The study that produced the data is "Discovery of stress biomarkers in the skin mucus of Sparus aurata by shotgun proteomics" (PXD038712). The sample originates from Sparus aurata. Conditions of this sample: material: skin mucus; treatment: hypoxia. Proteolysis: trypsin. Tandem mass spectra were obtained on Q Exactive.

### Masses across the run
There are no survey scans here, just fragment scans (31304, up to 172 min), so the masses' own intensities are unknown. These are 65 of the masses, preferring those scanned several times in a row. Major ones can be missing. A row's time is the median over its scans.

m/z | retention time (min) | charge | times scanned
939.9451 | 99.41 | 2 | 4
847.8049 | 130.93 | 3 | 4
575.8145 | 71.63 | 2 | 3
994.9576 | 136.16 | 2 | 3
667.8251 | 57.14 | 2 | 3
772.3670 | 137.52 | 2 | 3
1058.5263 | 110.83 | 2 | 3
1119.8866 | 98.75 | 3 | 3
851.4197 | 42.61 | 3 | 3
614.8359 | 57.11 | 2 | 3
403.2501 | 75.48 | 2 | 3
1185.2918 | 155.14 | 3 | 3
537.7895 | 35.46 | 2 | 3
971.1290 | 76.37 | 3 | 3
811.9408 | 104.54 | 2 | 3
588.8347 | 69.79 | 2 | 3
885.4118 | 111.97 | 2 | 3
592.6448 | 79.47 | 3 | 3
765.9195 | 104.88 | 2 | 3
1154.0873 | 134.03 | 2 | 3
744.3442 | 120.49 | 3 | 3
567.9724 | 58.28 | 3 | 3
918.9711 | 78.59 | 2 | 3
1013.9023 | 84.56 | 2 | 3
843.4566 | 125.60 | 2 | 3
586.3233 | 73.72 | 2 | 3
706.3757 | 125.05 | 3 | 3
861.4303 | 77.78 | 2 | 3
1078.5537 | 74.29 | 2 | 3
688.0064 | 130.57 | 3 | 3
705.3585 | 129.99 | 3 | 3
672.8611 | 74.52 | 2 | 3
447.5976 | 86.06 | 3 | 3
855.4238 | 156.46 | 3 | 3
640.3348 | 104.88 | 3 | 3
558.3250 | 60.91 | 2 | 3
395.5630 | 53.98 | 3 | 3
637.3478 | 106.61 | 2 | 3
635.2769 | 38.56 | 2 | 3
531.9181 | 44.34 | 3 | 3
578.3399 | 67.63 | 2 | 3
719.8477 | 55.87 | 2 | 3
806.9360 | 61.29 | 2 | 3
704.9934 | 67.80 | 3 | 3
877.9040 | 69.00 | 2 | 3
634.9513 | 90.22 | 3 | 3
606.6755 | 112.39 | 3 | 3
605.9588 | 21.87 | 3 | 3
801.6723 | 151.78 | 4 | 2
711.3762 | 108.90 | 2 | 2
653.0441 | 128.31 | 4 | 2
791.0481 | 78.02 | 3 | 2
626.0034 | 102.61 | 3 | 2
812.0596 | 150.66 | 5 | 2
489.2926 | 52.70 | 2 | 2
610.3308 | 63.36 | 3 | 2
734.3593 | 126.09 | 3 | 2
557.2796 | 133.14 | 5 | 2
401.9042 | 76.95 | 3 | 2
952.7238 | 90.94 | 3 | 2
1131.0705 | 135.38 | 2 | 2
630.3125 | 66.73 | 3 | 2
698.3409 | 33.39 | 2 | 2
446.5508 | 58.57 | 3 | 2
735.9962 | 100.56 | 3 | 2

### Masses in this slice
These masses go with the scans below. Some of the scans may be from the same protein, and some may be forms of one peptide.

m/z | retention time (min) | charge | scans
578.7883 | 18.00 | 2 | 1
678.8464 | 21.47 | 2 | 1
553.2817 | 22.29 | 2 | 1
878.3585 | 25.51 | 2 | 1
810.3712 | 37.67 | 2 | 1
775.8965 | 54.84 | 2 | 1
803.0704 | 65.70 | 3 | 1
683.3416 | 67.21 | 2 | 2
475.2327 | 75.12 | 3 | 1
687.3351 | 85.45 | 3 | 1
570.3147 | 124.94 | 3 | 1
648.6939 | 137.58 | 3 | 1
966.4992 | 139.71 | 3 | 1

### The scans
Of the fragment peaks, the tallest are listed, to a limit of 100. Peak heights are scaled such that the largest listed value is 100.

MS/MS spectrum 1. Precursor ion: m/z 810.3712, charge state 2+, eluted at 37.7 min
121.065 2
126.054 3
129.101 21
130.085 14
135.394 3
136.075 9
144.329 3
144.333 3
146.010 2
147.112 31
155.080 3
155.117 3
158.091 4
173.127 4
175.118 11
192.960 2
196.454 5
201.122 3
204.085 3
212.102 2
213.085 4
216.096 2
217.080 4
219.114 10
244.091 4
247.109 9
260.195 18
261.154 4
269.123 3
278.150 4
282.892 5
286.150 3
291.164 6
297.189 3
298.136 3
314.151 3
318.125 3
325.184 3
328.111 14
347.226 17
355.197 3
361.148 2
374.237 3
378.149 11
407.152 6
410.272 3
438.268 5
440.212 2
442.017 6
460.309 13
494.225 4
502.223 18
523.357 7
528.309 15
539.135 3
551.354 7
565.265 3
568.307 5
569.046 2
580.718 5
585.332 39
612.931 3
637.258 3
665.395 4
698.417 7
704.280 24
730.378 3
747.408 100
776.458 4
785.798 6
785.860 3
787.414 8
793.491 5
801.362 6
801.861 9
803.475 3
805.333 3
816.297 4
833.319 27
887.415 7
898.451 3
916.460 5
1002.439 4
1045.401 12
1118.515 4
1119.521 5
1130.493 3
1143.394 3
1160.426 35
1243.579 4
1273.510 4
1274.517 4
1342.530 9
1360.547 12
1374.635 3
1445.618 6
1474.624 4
Interpretation: RETDSDEPDDLSLK
ID confidence: very strong
From: m7GpppX diphosphatase (DCPS, A0A671Y491)
Ion assignments: 1160.426 = b(10), 147.112 = y(1), 833.319 = b(7), 704.280 = b(6), 129.101 = y(1)-H2O, 260.195 = y(2), 502.223 = b(4), 347.226 = y(3), 328.111 = internal-PDD, 130.085 = y(1)-NH3, 460.309 = y(4), 1360.547 = b(12), 1045.401 = b(9), 1342.530 = b(12)-H2O, 801.861 = parent-NH3^2, 787.414 = y(7), 1445.618 = y(13)-H2O, 801.362 = parent-H2O^2, 1119.521 = y(10)+i, 580.718 = b(10)^2, 916.460 = y(8), 1274.517 = b(11)+i, 1118.515 = y(10), 816.297 = b(7)-NH3, 1273.510 = b(11), 1143.394 = b(10)-NH3, 637.258 = b(11)^2, 898.451 = y(8)-H2O, 269.123 = b(2)-NH3, 286.150 = b(2)

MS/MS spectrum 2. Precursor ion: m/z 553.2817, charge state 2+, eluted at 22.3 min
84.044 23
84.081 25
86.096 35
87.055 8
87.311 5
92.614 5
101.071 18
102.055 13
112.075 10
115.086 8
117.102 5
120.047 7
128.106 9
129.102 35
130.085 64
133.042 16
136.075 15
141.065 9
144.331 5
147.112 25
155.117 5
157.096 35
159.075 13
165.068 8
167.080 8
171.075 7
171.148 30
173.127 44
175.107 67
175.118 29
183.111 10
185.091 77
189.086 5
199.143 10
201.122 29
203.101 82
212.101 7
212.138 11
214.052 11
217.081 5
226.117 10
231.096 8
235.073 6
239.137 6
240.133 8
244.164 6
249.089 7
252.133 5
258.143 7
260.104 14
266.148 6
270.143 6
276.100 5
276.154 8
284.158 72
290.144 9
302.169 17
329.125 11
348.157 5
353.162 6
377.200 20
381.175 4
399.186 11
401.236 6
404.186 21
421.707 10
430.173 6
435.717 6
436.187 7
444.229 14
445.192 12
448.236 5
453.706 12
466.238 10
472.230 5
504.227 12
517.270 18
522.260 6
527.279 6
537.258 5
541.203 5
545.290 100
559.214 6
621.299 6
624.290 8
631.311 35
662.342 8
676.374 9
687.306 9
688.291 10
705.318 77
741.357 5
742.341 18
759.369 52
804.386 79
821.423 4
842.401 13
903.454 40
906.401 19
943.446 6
Interpretation: TTVVC[+57.0215]PATEK
ID confidence: very strong
From: m7GpppX diphosphatase (DCPS, A0A671Y491)
Ion assignments: 545.290 = y(5), 203.101 = b(2), 804.386 = y(7), 705.318 = y(6), 185.091 = b(2)-H2O, 284.158 = b(3)-H2O, 175.107 = a(2), 130.085 = y(1)-NH3, 903.454 = y(8), 129.102 = y(1)-H2O, 171.148 = internal-VV-CO, 147.112 = y(1), 84.081 = immonium K-NH3, 84.044 = immonium E-H2O, 377.200 = y(3), 302.169 = b(3), 133.042 = immonium C(cam), 260.104 = internal-VC[+57.0215], 102.055 = immonium E, 329.125 = internal-C[+57.0215]PA, 399.186 = internal-PATE, 199.143 = internal-VV, 688.291 = y(6)-NH3, 687.306 = y(6)-H2O, 276.154 = y(2), 231.096 = internal-TE, 258.143 = y(2)-H2O, 270.143 = internal-PAT, 527.279 = y(5)-H2O, 353.162 = y(6)^2, 430.173 = internal-C[+57.0215]PAT, 401.236 = b(4), 252.133 = internal-PAT-H2O, 448.236 = y(4)
Likely interfering peptide: VTM[+15.9949]QNLNDR (2+, m/z 553.77): 175.118 = y(1), 201.122 = b(2), 290.144 = y(2), 348.157 = b(3), 404.186 = y(3), 517.270 = y(4), 631.311 = y(5), 759.369 = y(6), 906.401 = y(7)

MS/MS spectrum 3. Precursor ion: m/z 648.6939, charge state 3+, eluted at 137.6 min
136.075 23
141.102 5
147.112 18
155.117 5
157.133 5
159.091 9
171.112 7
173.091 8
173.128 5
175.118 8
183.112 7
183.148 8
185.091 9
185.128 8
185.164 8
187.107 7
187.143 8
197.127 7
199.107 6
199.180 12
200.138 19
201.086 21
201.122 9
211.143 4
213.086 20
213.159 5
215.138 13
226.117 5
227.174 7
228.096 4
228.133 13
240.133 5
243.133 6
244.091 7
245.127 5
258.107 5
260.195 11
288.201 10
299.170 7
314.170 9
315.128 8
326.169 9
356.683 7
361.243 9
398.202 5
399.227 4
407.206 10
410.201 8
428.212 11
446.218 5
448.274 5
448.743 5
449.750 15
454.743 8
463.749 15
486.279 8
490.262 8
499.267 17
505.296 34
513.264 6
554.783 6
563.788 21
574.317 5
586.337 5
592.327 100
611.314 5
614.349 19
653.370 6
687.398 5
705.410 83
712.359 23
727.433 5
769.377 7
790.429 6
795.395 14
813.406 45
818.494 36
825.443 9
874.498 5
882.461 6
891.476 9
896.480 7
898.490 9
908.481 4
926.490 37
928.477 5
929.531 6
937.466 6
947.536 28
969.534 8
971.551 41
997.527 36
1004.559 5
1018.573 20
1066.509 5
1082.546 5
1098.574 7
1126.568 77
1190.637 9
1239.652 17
Interpretation: TPIREDTLAELLSGSTLK
ID confidence: very strong
From: m7GpppX diphosphatase (DCPS, A0A671Y491)
Ion assignments: 592.327 = y(6), 705.410 = y(7), 1126.568 = b(10), 813.406 = b(7), 926.490 = b(8), 818.494 = y(8), 997.527 = b(9), 505.296 = y(5), 947.536 = y(9), 712.359 = b(6), 563.788 = b(10)^2, 201.086 = internal-AE, 1018.573 = y(10), 147.112 = y(1), 499.267 = b(9)^2, 1239.652 = b(11), 463.749 = b(8)^2, 795.395 = b(7)-H2O, 215.138 = internal-TL, 199.180 = internal-LL-CO, 260.195 = y(2), 407.206 = b(7)^2, 361.243 = y(3), 314.170 = internal-LAE, 201.122 = internal-LS, 898.490 = a(8), 173.091 = internal-AE-CO, 187.143 = internal-TL-CO, 490.262 = b(9)-H2O^2, 454.743 = b(8)-H2O^2, 969.534 = a(9), 185.128 = internal-LA, 183.148 = internal-PI-CO, 1098.574 = a(10), 171.112 = a(2), 356.683 = b(6)^2, 227.174 = internal-LL, 183.112 = internal-LS-H2O, 197.127 = internal-TL-H2O, 299.170 = b(5)^2, 199.107 = b(2), 929.531 = y(9)-H2O, 243.133 = internal-EL, 554.783 = b(10)-H2O^2, 611.314 = internal-PIRED, 687.398 = y(7)-H2O, 173.128 = internal-LS-CO, 398.202 = b(7)-H2O^2, 574.317 = y(6)-H2O, 448.274 = y(4), 157.133 = internal-LA-CO, 211.143 = internal-PI, 908.481 = b(8)-H2O

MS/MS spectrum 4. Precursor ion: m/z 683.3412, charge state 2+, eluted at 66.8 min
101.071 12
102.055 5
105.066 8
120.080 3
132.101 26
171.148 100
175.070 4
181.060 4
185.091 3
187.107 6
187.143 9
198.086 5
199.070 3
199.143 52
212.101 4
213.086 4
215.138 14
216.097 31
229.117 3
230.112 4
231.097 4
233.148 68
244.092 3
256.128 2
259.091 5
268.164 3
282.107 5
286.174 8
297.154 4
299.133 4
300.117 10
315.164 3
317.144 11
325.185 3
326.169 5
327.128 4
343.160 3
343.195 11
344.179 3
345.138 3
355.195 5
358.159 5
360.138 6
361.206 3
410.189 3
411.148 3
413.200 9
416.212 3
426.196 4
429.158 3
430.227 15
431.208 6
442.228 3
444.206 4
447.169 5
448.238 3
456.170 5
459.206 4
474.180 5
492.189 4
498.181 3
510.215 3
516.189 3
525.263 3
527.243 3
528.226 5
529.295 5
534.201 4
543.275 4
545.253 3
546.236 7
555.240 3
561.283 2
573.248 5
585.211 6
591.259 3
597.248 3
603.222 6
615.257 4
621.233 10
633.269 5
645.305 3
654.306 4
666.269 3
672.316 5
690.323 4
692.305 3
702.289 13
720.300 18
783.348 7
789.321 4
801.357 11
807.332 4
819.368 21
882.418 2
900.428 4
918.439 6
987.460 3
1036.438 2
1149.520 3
Interpretation: VVSSSTEEVSQTL
ID confidence: very strong
From: Keratin, type I cytoskeletal 13-like (LOC115575999, A0A671WEC4) (or a close relative)
Ion assignments: 171.148 = a(2), 233.148 = y(2), 199.143 = b(2), 216.097 = internal-SQ, 132.101 = y(1), 819.368 = b(8), 430.227 = y(4)-H2O, 215.138 = y(2)-H2O, 101.071 = immonium Q, 343.195 = y(3)-H2O, 317.144 = internal-SQT, 801.357 = b(8)-H2O, 286.174 = b(3), 360.138 = internal-TEE, 187.107 = internal-VS, 431.208 = y(4)-NH3, 918.439 = b(9), 672.316 = b(7)-H2O, 259.091 = internal-EE, 355.195 = b(4)-H2O, 102.055 = immonium E, 358.159 = internal-EEV, 529.295 = y(5)-H2O, 447.169 = internal-STEE, 198.086 = internal-SQ-H2O, 444.206 = internal-EVSQ, 690.323 = b(7), 175.070 = internal-SS, 230.112 = internal-QT, 297.154 = internal-VSQ-H2O, 213.086 = internal-TE-H2O, 900.428 = b(9)-H2O, 299.133 = internal-SQT-H2O, 459.206 = internal-TEEV, 231.097 = internal-TE, 543.275 = b(6)-H2O, 212.101 = internal-QT-H2O, 442.228 = b(5)-H2O, 1149.520 = y(11)-H2O, 361.206 = y(3), 416.212 = internal-VSQT, 987.460 = b(10)-H2O, 268.164 = b(3)-H2O, 344.179 = y(3)-NH3, 448.238 = y(4), 315.164 = internal-VSQ, 229.117 = internal-EV, 561.283 = b(6)

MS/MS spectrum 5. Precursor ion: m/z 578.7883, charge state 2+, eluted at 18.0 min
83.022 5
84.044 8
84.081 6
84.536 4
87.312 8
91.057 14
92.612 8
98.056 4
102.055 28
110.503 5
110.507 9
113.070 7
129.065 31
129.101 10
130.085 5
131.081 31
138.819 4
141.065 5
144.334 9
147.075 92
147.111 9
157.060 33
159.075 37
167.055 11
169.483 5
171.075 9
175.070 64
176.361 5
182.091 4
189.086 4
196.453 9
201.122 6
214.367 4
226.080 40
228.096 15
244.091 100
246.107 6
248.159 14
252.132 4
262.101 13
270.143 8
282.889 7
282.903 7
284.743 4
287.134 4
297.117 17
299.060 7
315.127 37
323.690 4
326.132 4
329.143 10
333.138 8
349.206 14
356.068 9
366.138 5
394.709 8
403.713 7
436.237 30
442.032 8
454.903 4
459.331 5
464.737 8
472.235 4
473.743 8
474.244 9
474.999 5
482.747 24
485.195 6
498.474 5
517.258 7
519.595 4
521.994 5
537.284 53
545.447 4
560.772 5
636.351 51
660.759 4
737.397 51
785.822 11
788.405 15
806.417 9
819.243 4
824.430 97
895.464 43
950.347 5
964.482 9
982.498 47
Interpretation: SSSASTVTSTTK
ID confidence: very strong
From: Keratin, type I cytoskeletal 13-like (LOC115575999, A0A671WEC4) (or a close relative)
Ion assignments: 244.091 = b(3)-H2O, 824.430 = y(8), 147.075 = a(2), 175.070 = b(2), 537.284 = y(5), 737.397 = y(7), 636.351 = y(6), 982.498 = y(10), 895.464 = y(9), 315.127 = b(4)-H2O, 159.075 = internal-SA, 157.060 = b(2)-H2O, 131.081 = internal-SA-CO, 436.237 = y(4), 482.747 = y(10)-H2O^2, 228.096 = internal-SSA-H2O, 349.206 = y(3), 248.159 = y(2), 262.101 = b(3), 129.101 = y(1)-H2O, 806.417 = y(8)-H2O, 171.075 = internal-ST-H2O, 147.111 = y(1), 964.482 = y(10)-H2O, 333.138 = b(4), 403.713 = y(8)-H2O^2, 246.107 = internal-SSA, 201.122 = internal-TV, 84.081 = immonium K-NH3, 141.065 = internal-SA-H2O, 130.085 = y(1)-NH3, 189.086 = internal-ST

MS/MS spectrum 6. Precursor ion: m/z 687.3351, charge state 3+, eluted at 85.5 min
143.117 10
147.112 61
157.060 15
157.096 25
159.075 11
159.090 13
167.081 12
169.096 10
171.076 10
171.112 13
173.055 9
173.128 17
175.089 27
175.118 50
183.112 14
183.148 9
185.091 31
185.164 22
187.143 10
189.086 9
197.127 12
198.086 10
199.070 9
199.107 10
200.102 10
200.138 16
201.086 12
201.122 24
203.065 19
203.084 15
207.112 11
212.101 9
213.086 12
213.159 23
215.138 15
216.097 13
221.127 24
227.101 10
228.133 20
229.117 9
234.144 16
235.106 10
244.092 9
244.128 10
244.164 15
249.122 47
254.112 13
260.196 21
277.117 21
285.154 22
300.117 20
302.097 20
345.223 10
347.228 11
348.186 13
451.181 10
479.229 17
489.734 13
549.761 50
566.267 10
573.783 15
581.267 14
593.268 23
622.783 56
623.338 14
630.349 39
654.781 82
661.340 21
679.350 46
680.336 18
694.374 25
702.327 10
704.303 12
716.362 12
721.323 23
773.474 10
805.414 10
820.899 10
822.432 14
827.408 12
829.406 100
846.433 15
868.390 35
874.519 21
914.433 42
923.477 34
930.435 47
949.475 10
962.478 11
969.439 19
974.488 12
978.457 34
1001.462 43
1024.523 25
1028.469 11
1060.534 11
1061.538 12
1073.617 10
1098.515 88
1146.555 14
Interpretation: NLNHSLPSDLTFQNMNSK
ID confidence: very strong
From: a variant or close relative of non-specific serine/threonine protein kinase (STK38, A0A671VT25)
Ion assignments: 147.112 = y(1), 679.350 = b(6), 868.390 = y(7), 978.457 = b(9), 593.268 = y(5), 721.323 = y(6), 661.340 = b(6)-H2O, 228.133 = b(2), 969.439 = y(8), 479.229 = b(4), 234.144 = y(2), 200.138 = a(2), 489.734 = b(9)^2, 348.186 = y(3), 704.303 = y(6)-NH3, 566.267 = b(5)

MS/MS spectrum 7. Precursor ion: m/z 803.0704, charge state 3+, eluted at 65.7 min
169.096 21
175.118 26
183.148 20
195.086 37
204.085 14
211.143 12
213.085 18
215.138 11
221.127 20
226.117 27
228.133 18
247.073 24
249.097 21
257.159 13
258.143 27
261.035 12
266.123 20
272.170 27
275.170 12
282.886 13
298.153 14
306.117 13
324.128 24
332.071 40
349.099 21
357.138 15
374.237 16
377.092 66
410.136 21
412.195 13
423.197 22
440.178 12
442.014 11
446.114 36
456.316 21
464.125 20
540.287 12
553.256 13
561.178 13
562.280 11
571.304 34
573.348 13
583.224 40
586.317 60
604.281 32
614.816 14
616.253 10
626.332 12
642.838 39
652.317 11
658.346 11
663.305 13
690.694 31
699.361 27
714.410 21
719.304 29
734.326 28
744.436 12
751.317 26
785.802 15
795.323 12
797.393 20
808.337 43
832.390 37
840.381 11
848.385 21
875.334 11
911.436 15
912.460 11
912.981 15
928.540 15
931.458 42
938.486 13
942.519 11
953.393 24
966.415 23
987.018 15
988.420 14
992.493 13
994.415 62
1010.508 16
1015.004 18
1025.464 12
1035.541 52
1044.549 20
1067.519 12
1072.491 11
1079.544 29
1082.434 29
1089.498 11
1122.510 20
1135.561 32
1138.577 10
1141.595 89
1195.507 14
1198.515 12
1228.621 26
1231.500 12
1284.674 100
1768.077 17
Interpretation: no confident match

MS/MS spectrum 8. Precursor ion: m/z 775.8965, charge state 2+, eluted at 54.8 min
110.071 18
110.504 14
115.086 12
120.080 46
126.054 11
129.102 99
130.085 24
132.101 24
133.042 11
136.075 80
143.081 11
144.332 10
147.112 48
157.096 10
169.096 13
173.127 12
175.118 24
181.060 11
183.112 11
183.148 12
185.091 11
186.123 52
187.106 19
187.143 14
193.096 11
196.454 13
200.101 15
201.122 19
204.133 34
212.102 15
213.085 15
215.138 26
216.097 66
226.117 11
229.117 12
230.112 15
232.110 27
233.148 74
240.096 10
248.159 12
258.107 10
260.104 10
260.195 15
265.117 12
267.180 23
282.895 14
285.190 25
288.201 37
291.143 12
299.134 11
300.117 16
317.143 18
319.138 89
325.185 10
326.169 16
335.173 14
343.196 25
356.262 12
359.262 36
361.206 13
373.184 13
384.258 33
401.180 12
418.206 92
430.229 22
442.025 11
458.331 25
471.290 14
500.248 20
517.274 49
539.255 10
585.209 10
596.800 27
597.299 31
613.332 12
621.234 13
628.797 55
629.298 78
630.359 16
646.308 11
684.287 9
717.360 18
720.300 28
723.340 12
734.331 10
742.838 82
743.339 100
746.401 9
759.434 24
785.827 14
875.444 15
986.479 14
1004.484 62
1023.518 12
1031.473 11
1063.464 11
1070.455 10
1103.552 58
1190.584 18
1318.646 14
Compared with scan 4, the neutral mass is about 185.11 Da heavier. Recurring here: scan 4's y(1), y(2) and y(3). Shifted by that mass: scan 4's b(2) to 384.258 (b(4) here), b(3) to 471.290 (b(5) here), b(6) to 746.401 (b(8) here), b(7) to 875.444 (b(9) here), b(8) to 1004.484 (b(10) here).
Interpretation: GKVVSSSTEEVSQTL
ID confidence: very strong
From: Keratin, type I cytoskeletal 13-like (LOC115575999, A0A671WEC4) (or a close relative)
Ion assignments: 233.148 = y(2), 1004.484 = b(10), 1103.552 = b(11), 186.123 = b(2), 384.258 = b(4), 215.138 = y(2)-H2O, 343.196 = y(3)-H2O, 285.190 = b(3), 132.101 = y(1), 267.180 = b(3)-H2O, 430.229 = y(4)-H2O, 1190.584 = b(12), 317.143 = internal-SQT, 875.444 = b(9), 1318.646 = b(13), 471.290 = b(5), 986.479 = b(10)-H2O, 361.206 = y(3), 169.096 = b(2)-NH3, 356.262 = a(4), 299.134 = internal-SQT-H2O, 1063.464 = y(10)-NH3, 746.401 = b(8)

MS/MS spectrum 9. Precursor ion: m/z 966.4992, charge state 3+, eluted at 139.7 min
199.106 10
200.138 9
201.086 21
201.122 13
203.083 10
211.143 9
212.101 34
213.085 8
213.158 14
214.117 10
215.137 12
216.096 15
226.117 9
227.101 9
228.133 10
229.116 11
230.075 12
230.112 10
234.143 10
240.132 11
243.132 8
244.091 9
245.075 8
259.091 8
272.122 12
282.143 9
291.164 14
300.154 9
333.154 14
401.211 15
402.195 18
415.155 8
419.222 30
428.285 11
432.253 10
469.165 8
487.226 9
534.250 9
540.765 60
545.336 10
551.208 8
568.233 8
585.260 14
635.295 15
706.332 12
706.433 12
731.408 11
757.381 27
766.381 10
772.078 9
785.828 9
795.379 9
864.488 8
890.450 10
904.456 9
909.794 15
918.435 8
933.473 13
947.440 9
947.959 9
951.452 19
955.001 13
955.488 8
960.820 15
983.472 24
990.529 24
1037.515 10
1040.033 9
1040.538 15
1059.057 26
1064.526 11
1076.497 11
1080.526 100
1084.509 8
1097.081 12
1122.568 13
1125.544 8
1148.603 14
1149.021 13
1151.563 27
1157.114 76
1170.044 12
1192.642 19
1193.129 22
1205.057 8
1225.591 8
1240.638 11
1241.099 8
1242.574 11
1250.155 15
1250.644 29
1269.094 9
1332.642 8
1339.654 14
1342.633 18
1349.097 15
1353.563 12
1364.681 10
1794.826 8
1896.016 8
Interpretation: VANDNAPVHALRPGFLSTFALATDQGSK
ID confidence: very strong
From: Late endosomal/lysosomal adaptor, MAPK and MTOR activator 3 (LAMTOR3, A0A671X5M4)
Ion assignments: 1157.114 = y(22)^2, 419.222 = y(4), 1059.057 = y(20)^2, 990.529 = y(19)^2, 1192.642 = y(23)^2, 402.195 = y(4)-NH3, 960.820 = parent-NH3^3, 401.211 = y(4)-H2O, 909.794 = y(26)^3, 635.295 = y(6), 1040.538 = b(20)^2+i, 585.260 = b(6), 291.164 = y(3), 1148.603 = y(22)-NH3^2, 933.473 = y(27)^3, 955.001 = y(18)^2, 706.332 = y(7), 1240.638 = b(12)-H2O, 890.450 = y(9), 1037.515 = y(10), 234.143 = y(2), 534.250 = y(5), 1040.033 = b(20)^2, 918.435 = b(9), 568.233 = b(6)-NH3, 1225.591 = y(12), 415.155 = internal-ANDN

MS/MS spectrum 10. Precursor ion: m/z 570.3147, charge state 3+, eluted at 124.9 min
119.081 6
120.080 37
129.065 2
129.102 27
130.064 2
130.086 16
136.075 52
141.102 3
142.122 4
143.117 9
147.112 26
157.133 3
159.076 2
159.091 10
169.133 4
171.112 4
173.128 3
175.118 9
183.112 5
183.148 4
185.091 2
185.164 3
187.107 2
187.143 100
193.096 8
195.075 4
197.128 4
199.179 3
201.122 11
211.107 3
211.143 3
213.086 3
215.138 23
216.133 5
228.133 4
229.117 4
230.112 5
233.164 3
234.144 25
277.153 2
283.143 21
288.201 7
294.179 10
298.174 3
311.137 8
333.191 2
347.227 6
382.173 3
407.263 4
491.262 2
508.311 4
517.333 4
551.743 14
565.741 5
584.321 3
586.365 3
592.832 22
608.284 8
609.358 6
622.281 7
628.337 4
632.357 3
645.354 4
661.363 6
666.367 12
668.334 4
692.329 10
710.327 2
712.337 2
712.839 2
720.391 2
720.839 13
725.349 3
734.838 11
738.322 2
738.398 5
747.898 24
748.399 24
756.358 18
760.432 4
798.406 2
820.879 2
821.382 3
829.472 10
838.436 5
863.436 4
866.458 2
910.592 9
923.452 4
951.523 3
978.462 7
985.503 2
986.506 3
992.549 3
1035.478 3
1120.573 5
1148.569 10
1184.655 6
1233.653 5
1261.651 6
Interpretation: TLYFPLRADDGLLSK
ID confidence: very strong
From: m7GpppX diphosphatase (DCPS, A0A671Y491)
Ion assignments: 187.143 = a(2), 136.075 = immonium Y, 120.080 = immonium F, 129.102 = y(1)-H2O, 147.112 = y(1), 234.144 = y(2), 748.399 = y(13)^2+i, 747.898 = y(13)^2, 215.138 = b(2), 592.832 = y(11)^2, 283.143 = internal-YF-CO, 130.086 = y(1)-NH3, 666.367 = y(12)^2, 201.122 = internal-LS, 143.117 = internal-GL-CO, 311.137 = internal-YF, 1184.655 = y(11), 347.227 = y(3), 183.112 = internal-LS-H2O, 738.398 = b(13)^2, 216.133 = y(2)-H2O, 183.148 = internal-PL-CO, 197.128 = b(2)-H2O, 517.333 = y(5), 668.334 = internal-PLRADD, 171.112 = internal-GL, 173.128 = internal-LS-CO, 584.321 = y(11)-NH3^2, 632.357 = y(6), 211.143 = internal-PL, 277.153 = internal-LY

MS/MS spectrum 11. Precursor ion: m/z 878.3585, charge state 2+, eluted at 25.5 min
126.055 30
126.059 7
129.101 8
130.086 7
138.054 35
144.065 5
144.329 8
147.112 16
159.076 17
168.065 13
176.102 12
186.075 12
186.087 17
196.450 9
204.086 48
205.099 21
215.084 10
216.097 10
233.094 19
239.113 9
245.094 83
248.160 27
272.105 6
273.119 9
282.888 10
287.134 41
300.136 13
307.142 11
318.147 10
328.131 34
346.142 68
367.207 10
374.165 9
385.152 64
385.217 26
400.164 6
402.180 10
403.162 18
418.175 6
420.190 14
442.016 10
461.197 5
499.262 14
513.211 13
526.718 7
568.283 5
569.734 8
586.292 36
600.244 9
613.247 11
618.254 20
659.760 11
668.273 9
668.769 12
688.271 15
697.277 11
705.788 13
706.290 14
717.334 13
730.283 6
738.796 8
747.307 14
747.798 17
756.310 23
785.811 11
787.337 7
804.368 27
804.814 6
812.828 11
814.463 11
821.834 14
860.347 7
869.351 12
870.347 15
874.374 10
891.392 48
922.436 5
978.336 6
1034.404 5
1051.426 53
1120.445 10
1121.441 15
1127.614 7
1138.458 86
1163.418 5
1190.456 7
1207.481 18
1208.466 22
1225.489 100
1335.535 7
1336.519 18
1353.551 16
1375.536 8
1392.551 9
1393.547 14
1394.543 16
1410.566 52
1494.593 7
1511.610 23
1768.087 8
Interpretation: [+42.0106]-AMTGQSSC[+57.0215]SSMSNHTK
ID confidence: very strong
From: non-specific serine/threonine protein kinase (STK38, A0A671VT25)
Ion assignments: 1225.489 = y(11), 1138.458 = y(10), 245.094 = b(2), 346.142 = b(3), 385.152 = b(4)-H2O, 1051.426 = y(9), 1410.566 = y(13), 891.392 = y(8), 287.134 = internal-TGQ, 586.292 = y(5), 328.131 = b(3)-H2O, 248.160 = y(2), 804.368 = y(7), 385.217 = y(3), 756.310 = y(14)^2, 1511.610 = y(14), 1208.466 = y(11)-NH3, 205.099 = internal-MT-CO, 618.254 = b(6), 233.094 = internal-MT, 403.162 = b(4), 1207.481 = y(11)-H2O, 1336.519 = y(12)-NH3, 186.087 = internal-GQ, 159.076 = internal-TG, 747.798 = y(14)-NH3^2, 147.112 = y(1), 1353.551 = y(12), 1394.543 = y(13)-NH3+i, 1121.441 = y(10)-NH3, 1393.547 = y(13)-NH3, 821.834 = y(15)^2, 706.290 = y(13)^2+i, 747.307 = y(14)-H2O^2, 499.262 = y(4), 717.334 = y(6), 513.211 = b(5)-H2O, 705.788 = y(13)^2, 668.769 = y(12)-NH3^2, 869.351 = parent-H2O^2, 812.828 = y(15)-H2O^2, 697.277 = y(13)-NH3^2, 613.247 = y(11)^2, 318.147 = a(3), 215.084 = internal-MT-H2O, 216.097 = internal-QS, 1120.445 = y(10)-H2O, 874.374 = y(8)-NH3, 367.207 = y(3)-H2O, 1392.551 = y(13)-H2O, 600.244 = b(6)-H2O, 239.113 = internal-HT, 668.273 = y(12)-H2O^2, 273.119 = internal-GQS, 374.165 = internal-TGQS, 569.734 = y(10)^2, 129.101 = y(1)-H2O, 130.086 = y(1)-NH3, 1335.535 = y(12)-H2O, 1494.593 = y(14)-NH3, 787.337 = y(7)-NH3, 418.175 = internal-MTGQ, 568.283 = y(5)-H2O, 1034.404 = y(9)-NH3

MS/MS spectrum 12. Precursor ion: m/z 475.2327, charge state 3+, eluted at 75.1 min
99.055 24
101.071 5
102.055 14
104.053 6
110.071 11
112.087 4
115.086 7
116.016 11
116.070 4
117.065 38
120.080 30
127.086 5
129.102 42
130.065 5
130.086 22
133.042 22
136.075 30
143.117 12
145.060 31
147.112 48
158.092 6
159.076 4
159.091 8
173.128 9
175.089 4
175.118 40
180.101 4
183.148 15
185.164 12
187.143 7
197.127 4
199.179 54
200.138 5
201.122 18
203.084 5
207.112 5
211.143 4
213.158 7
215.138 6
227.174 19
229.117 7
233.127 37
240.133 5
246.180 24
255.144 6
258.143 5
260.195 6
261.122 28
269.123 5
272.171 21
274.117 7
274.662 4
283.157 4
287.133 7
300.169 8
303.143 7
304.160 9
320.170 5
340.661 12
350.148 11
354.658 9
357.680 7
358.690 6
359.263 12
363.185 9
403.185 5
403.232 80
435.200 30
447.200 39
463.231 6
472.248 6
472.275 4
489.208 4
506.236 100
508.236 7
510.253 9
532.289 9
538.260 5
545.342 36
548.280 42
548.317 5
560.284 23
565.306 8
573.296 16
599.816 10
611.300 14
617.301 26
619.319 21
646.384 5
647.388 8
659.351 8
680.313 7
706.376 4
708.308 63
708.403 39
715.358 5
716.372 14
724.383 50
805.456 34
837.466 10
Interpretation: YRLDC[+57.0215]PLAMER
ID confidence: very strong
From: Vacuolar protein sorting-associated protein 28 homolog (VPS28, A0A671UEM2)
Ion assignments: 506.236 = y(4), 708.308 = b(5), 548.280 = b(4), 175.118 = y(1), 435.200 = y(3), 136.075 = immonium Y, 133.042 = immonium C(cam), 619.319 = y(5), 102.055 = immonium E, 716.372 = y(6), 354.658 = b(5)^2, 304.160 = y(2), 680.313 = a(5), 287.133 = y(2)-NH3, 303.143 = b(2)-NH3, 158.092 = y(1)-NH3, 358.690 = y(6)^2, 104.053 = immonium M, 320.170 = b(2), 403.185 = b(6)^2, 112.087 = immonium R-NH3, 489.208 = y(4)-NH3

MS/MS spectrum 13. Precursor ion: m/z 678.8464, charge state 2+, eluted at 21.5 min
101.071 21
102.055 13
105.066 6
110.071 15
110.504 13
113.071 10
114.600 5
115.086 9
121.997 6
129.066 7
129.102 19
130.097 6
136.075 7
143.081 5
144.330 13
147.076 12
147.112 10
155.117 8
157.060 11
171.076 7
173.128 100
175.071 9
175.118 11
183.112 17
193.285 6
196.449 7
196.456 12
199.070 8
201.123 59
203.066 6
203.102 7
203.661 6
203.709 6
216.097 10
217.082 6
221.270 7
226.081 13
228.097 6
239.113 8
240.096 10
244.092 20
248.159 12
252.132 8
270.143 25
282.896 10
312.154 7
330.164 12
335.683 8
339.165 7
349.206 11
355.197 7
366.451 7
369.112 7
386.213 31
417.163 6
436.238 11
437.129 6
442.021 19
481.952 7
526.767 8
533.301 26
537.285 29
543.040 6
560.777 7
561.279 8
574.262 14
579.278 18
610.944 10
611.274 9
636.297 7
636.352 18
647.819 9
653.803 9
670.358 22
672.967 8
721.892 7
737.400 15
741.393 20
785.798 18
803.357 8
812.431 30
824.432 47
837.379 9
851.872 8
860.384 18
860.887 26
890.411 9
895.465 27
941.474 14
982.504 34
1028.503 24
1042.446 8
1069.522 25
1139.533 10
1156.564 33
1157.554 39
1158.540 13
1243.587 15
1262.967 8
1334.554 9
Against scan 5, the neutral mass is about 200.12 Da heavier. Recurring here: that scan's y(3), y(4), y(5), y(6), y(7), y(8), y(9) and y(10).
Interpretation: LSSSSASTVTSTTK
ID confidence: very strong
From: Keratin, type I cytoskeletal 13-like (LOC115575999, A0A671WEC4) (or a close relative)
Ion assignments: 173.128 = a(2), 201.123 = b(2), 824.432 = y(8), 982.504 = y(10), 1156.564 = y(12), 537.285 = y(5), 895.465 = y(9), 1069.522 = y(11), 270.143 = b(3)-H2O, 129.102 = y(1)-H2O, 636.352 = y(6), 183.112 = b(2)-H2O, 737.400 = y(7), 1243.587 = y(13), 248.159 = y(2), 436.238 = y(4), 349.206 = y(3), 147.112 = y(1), 1139.533 = y(12)-NH3

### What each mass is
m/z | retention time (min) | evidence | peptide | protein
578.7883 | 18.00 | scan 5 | SSSASTVTSTTK | Keratin, type I cytoskeletal 13-like (A0A671WEC4) (or a close relative)
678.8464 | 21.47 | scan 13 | LSSSSASTVTSTTK | Keratin, type I cytoskeletal 13-like (A0A671WEC4) (or a close relative)
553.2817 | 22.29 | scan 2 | TTVVC[+57.0215]PATEK | DCPS
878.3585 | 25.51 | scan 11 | [+42.0106]-AMTGQSSC[+57.0215]SSMSNHTK | STK38
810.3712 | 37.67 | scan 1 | RETDSDEPDDLSLK | DCPS
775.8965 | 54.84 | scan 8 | GKVVSSSTEEVSQTL | Keratin, type I cytoskeletal 13-like (A0A671WEC4) (or a close relative)
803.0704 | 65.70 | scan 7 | not assigned | -
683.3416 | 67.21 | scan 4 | VVSSSTEEVSQTL | Keratin, type I cytoskeletal 13-like (A0A671WEC4) (or a close relative)
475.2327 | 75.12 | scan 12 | YRLDC[+57.0215]PLAMER | VPS28
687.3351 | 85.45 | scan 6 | NLNHSLPSDLTFQNMNSK | a variant or close relative of STK38
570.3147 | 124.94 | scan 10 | TLYFPLRADDGLLSK | DCPS
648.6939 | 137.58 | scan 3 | TPIREDTLAELLSGSTLK | DCPS
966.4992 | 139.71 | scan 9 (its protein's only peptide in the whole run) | VANDNAPVHALRPGFLSTFALATDQGSK | LAMTOR3 (rests on one peptide)

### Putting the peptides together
- Scans 1, 2, 3 and 10: 4 peptides of m7GpppX diphosphatase (DCPS, A0A671Y491). These scans cover residues 8-21, 82-99, 123-132 and 310-324 of its 331 residues.
- Scans 4, 5, 8 and 13: 4 peptides of Keratin, type I cytoskeletal 13-like (LOC115575999, A0A671WEC4). These scans cover residues 421-434 and 447-461 of its 461 residues.
- Scans 6 and 11: 2 peptides of non-specific serine/threonine protein kinase (STK38, A0A671VT25) or of its close relatives.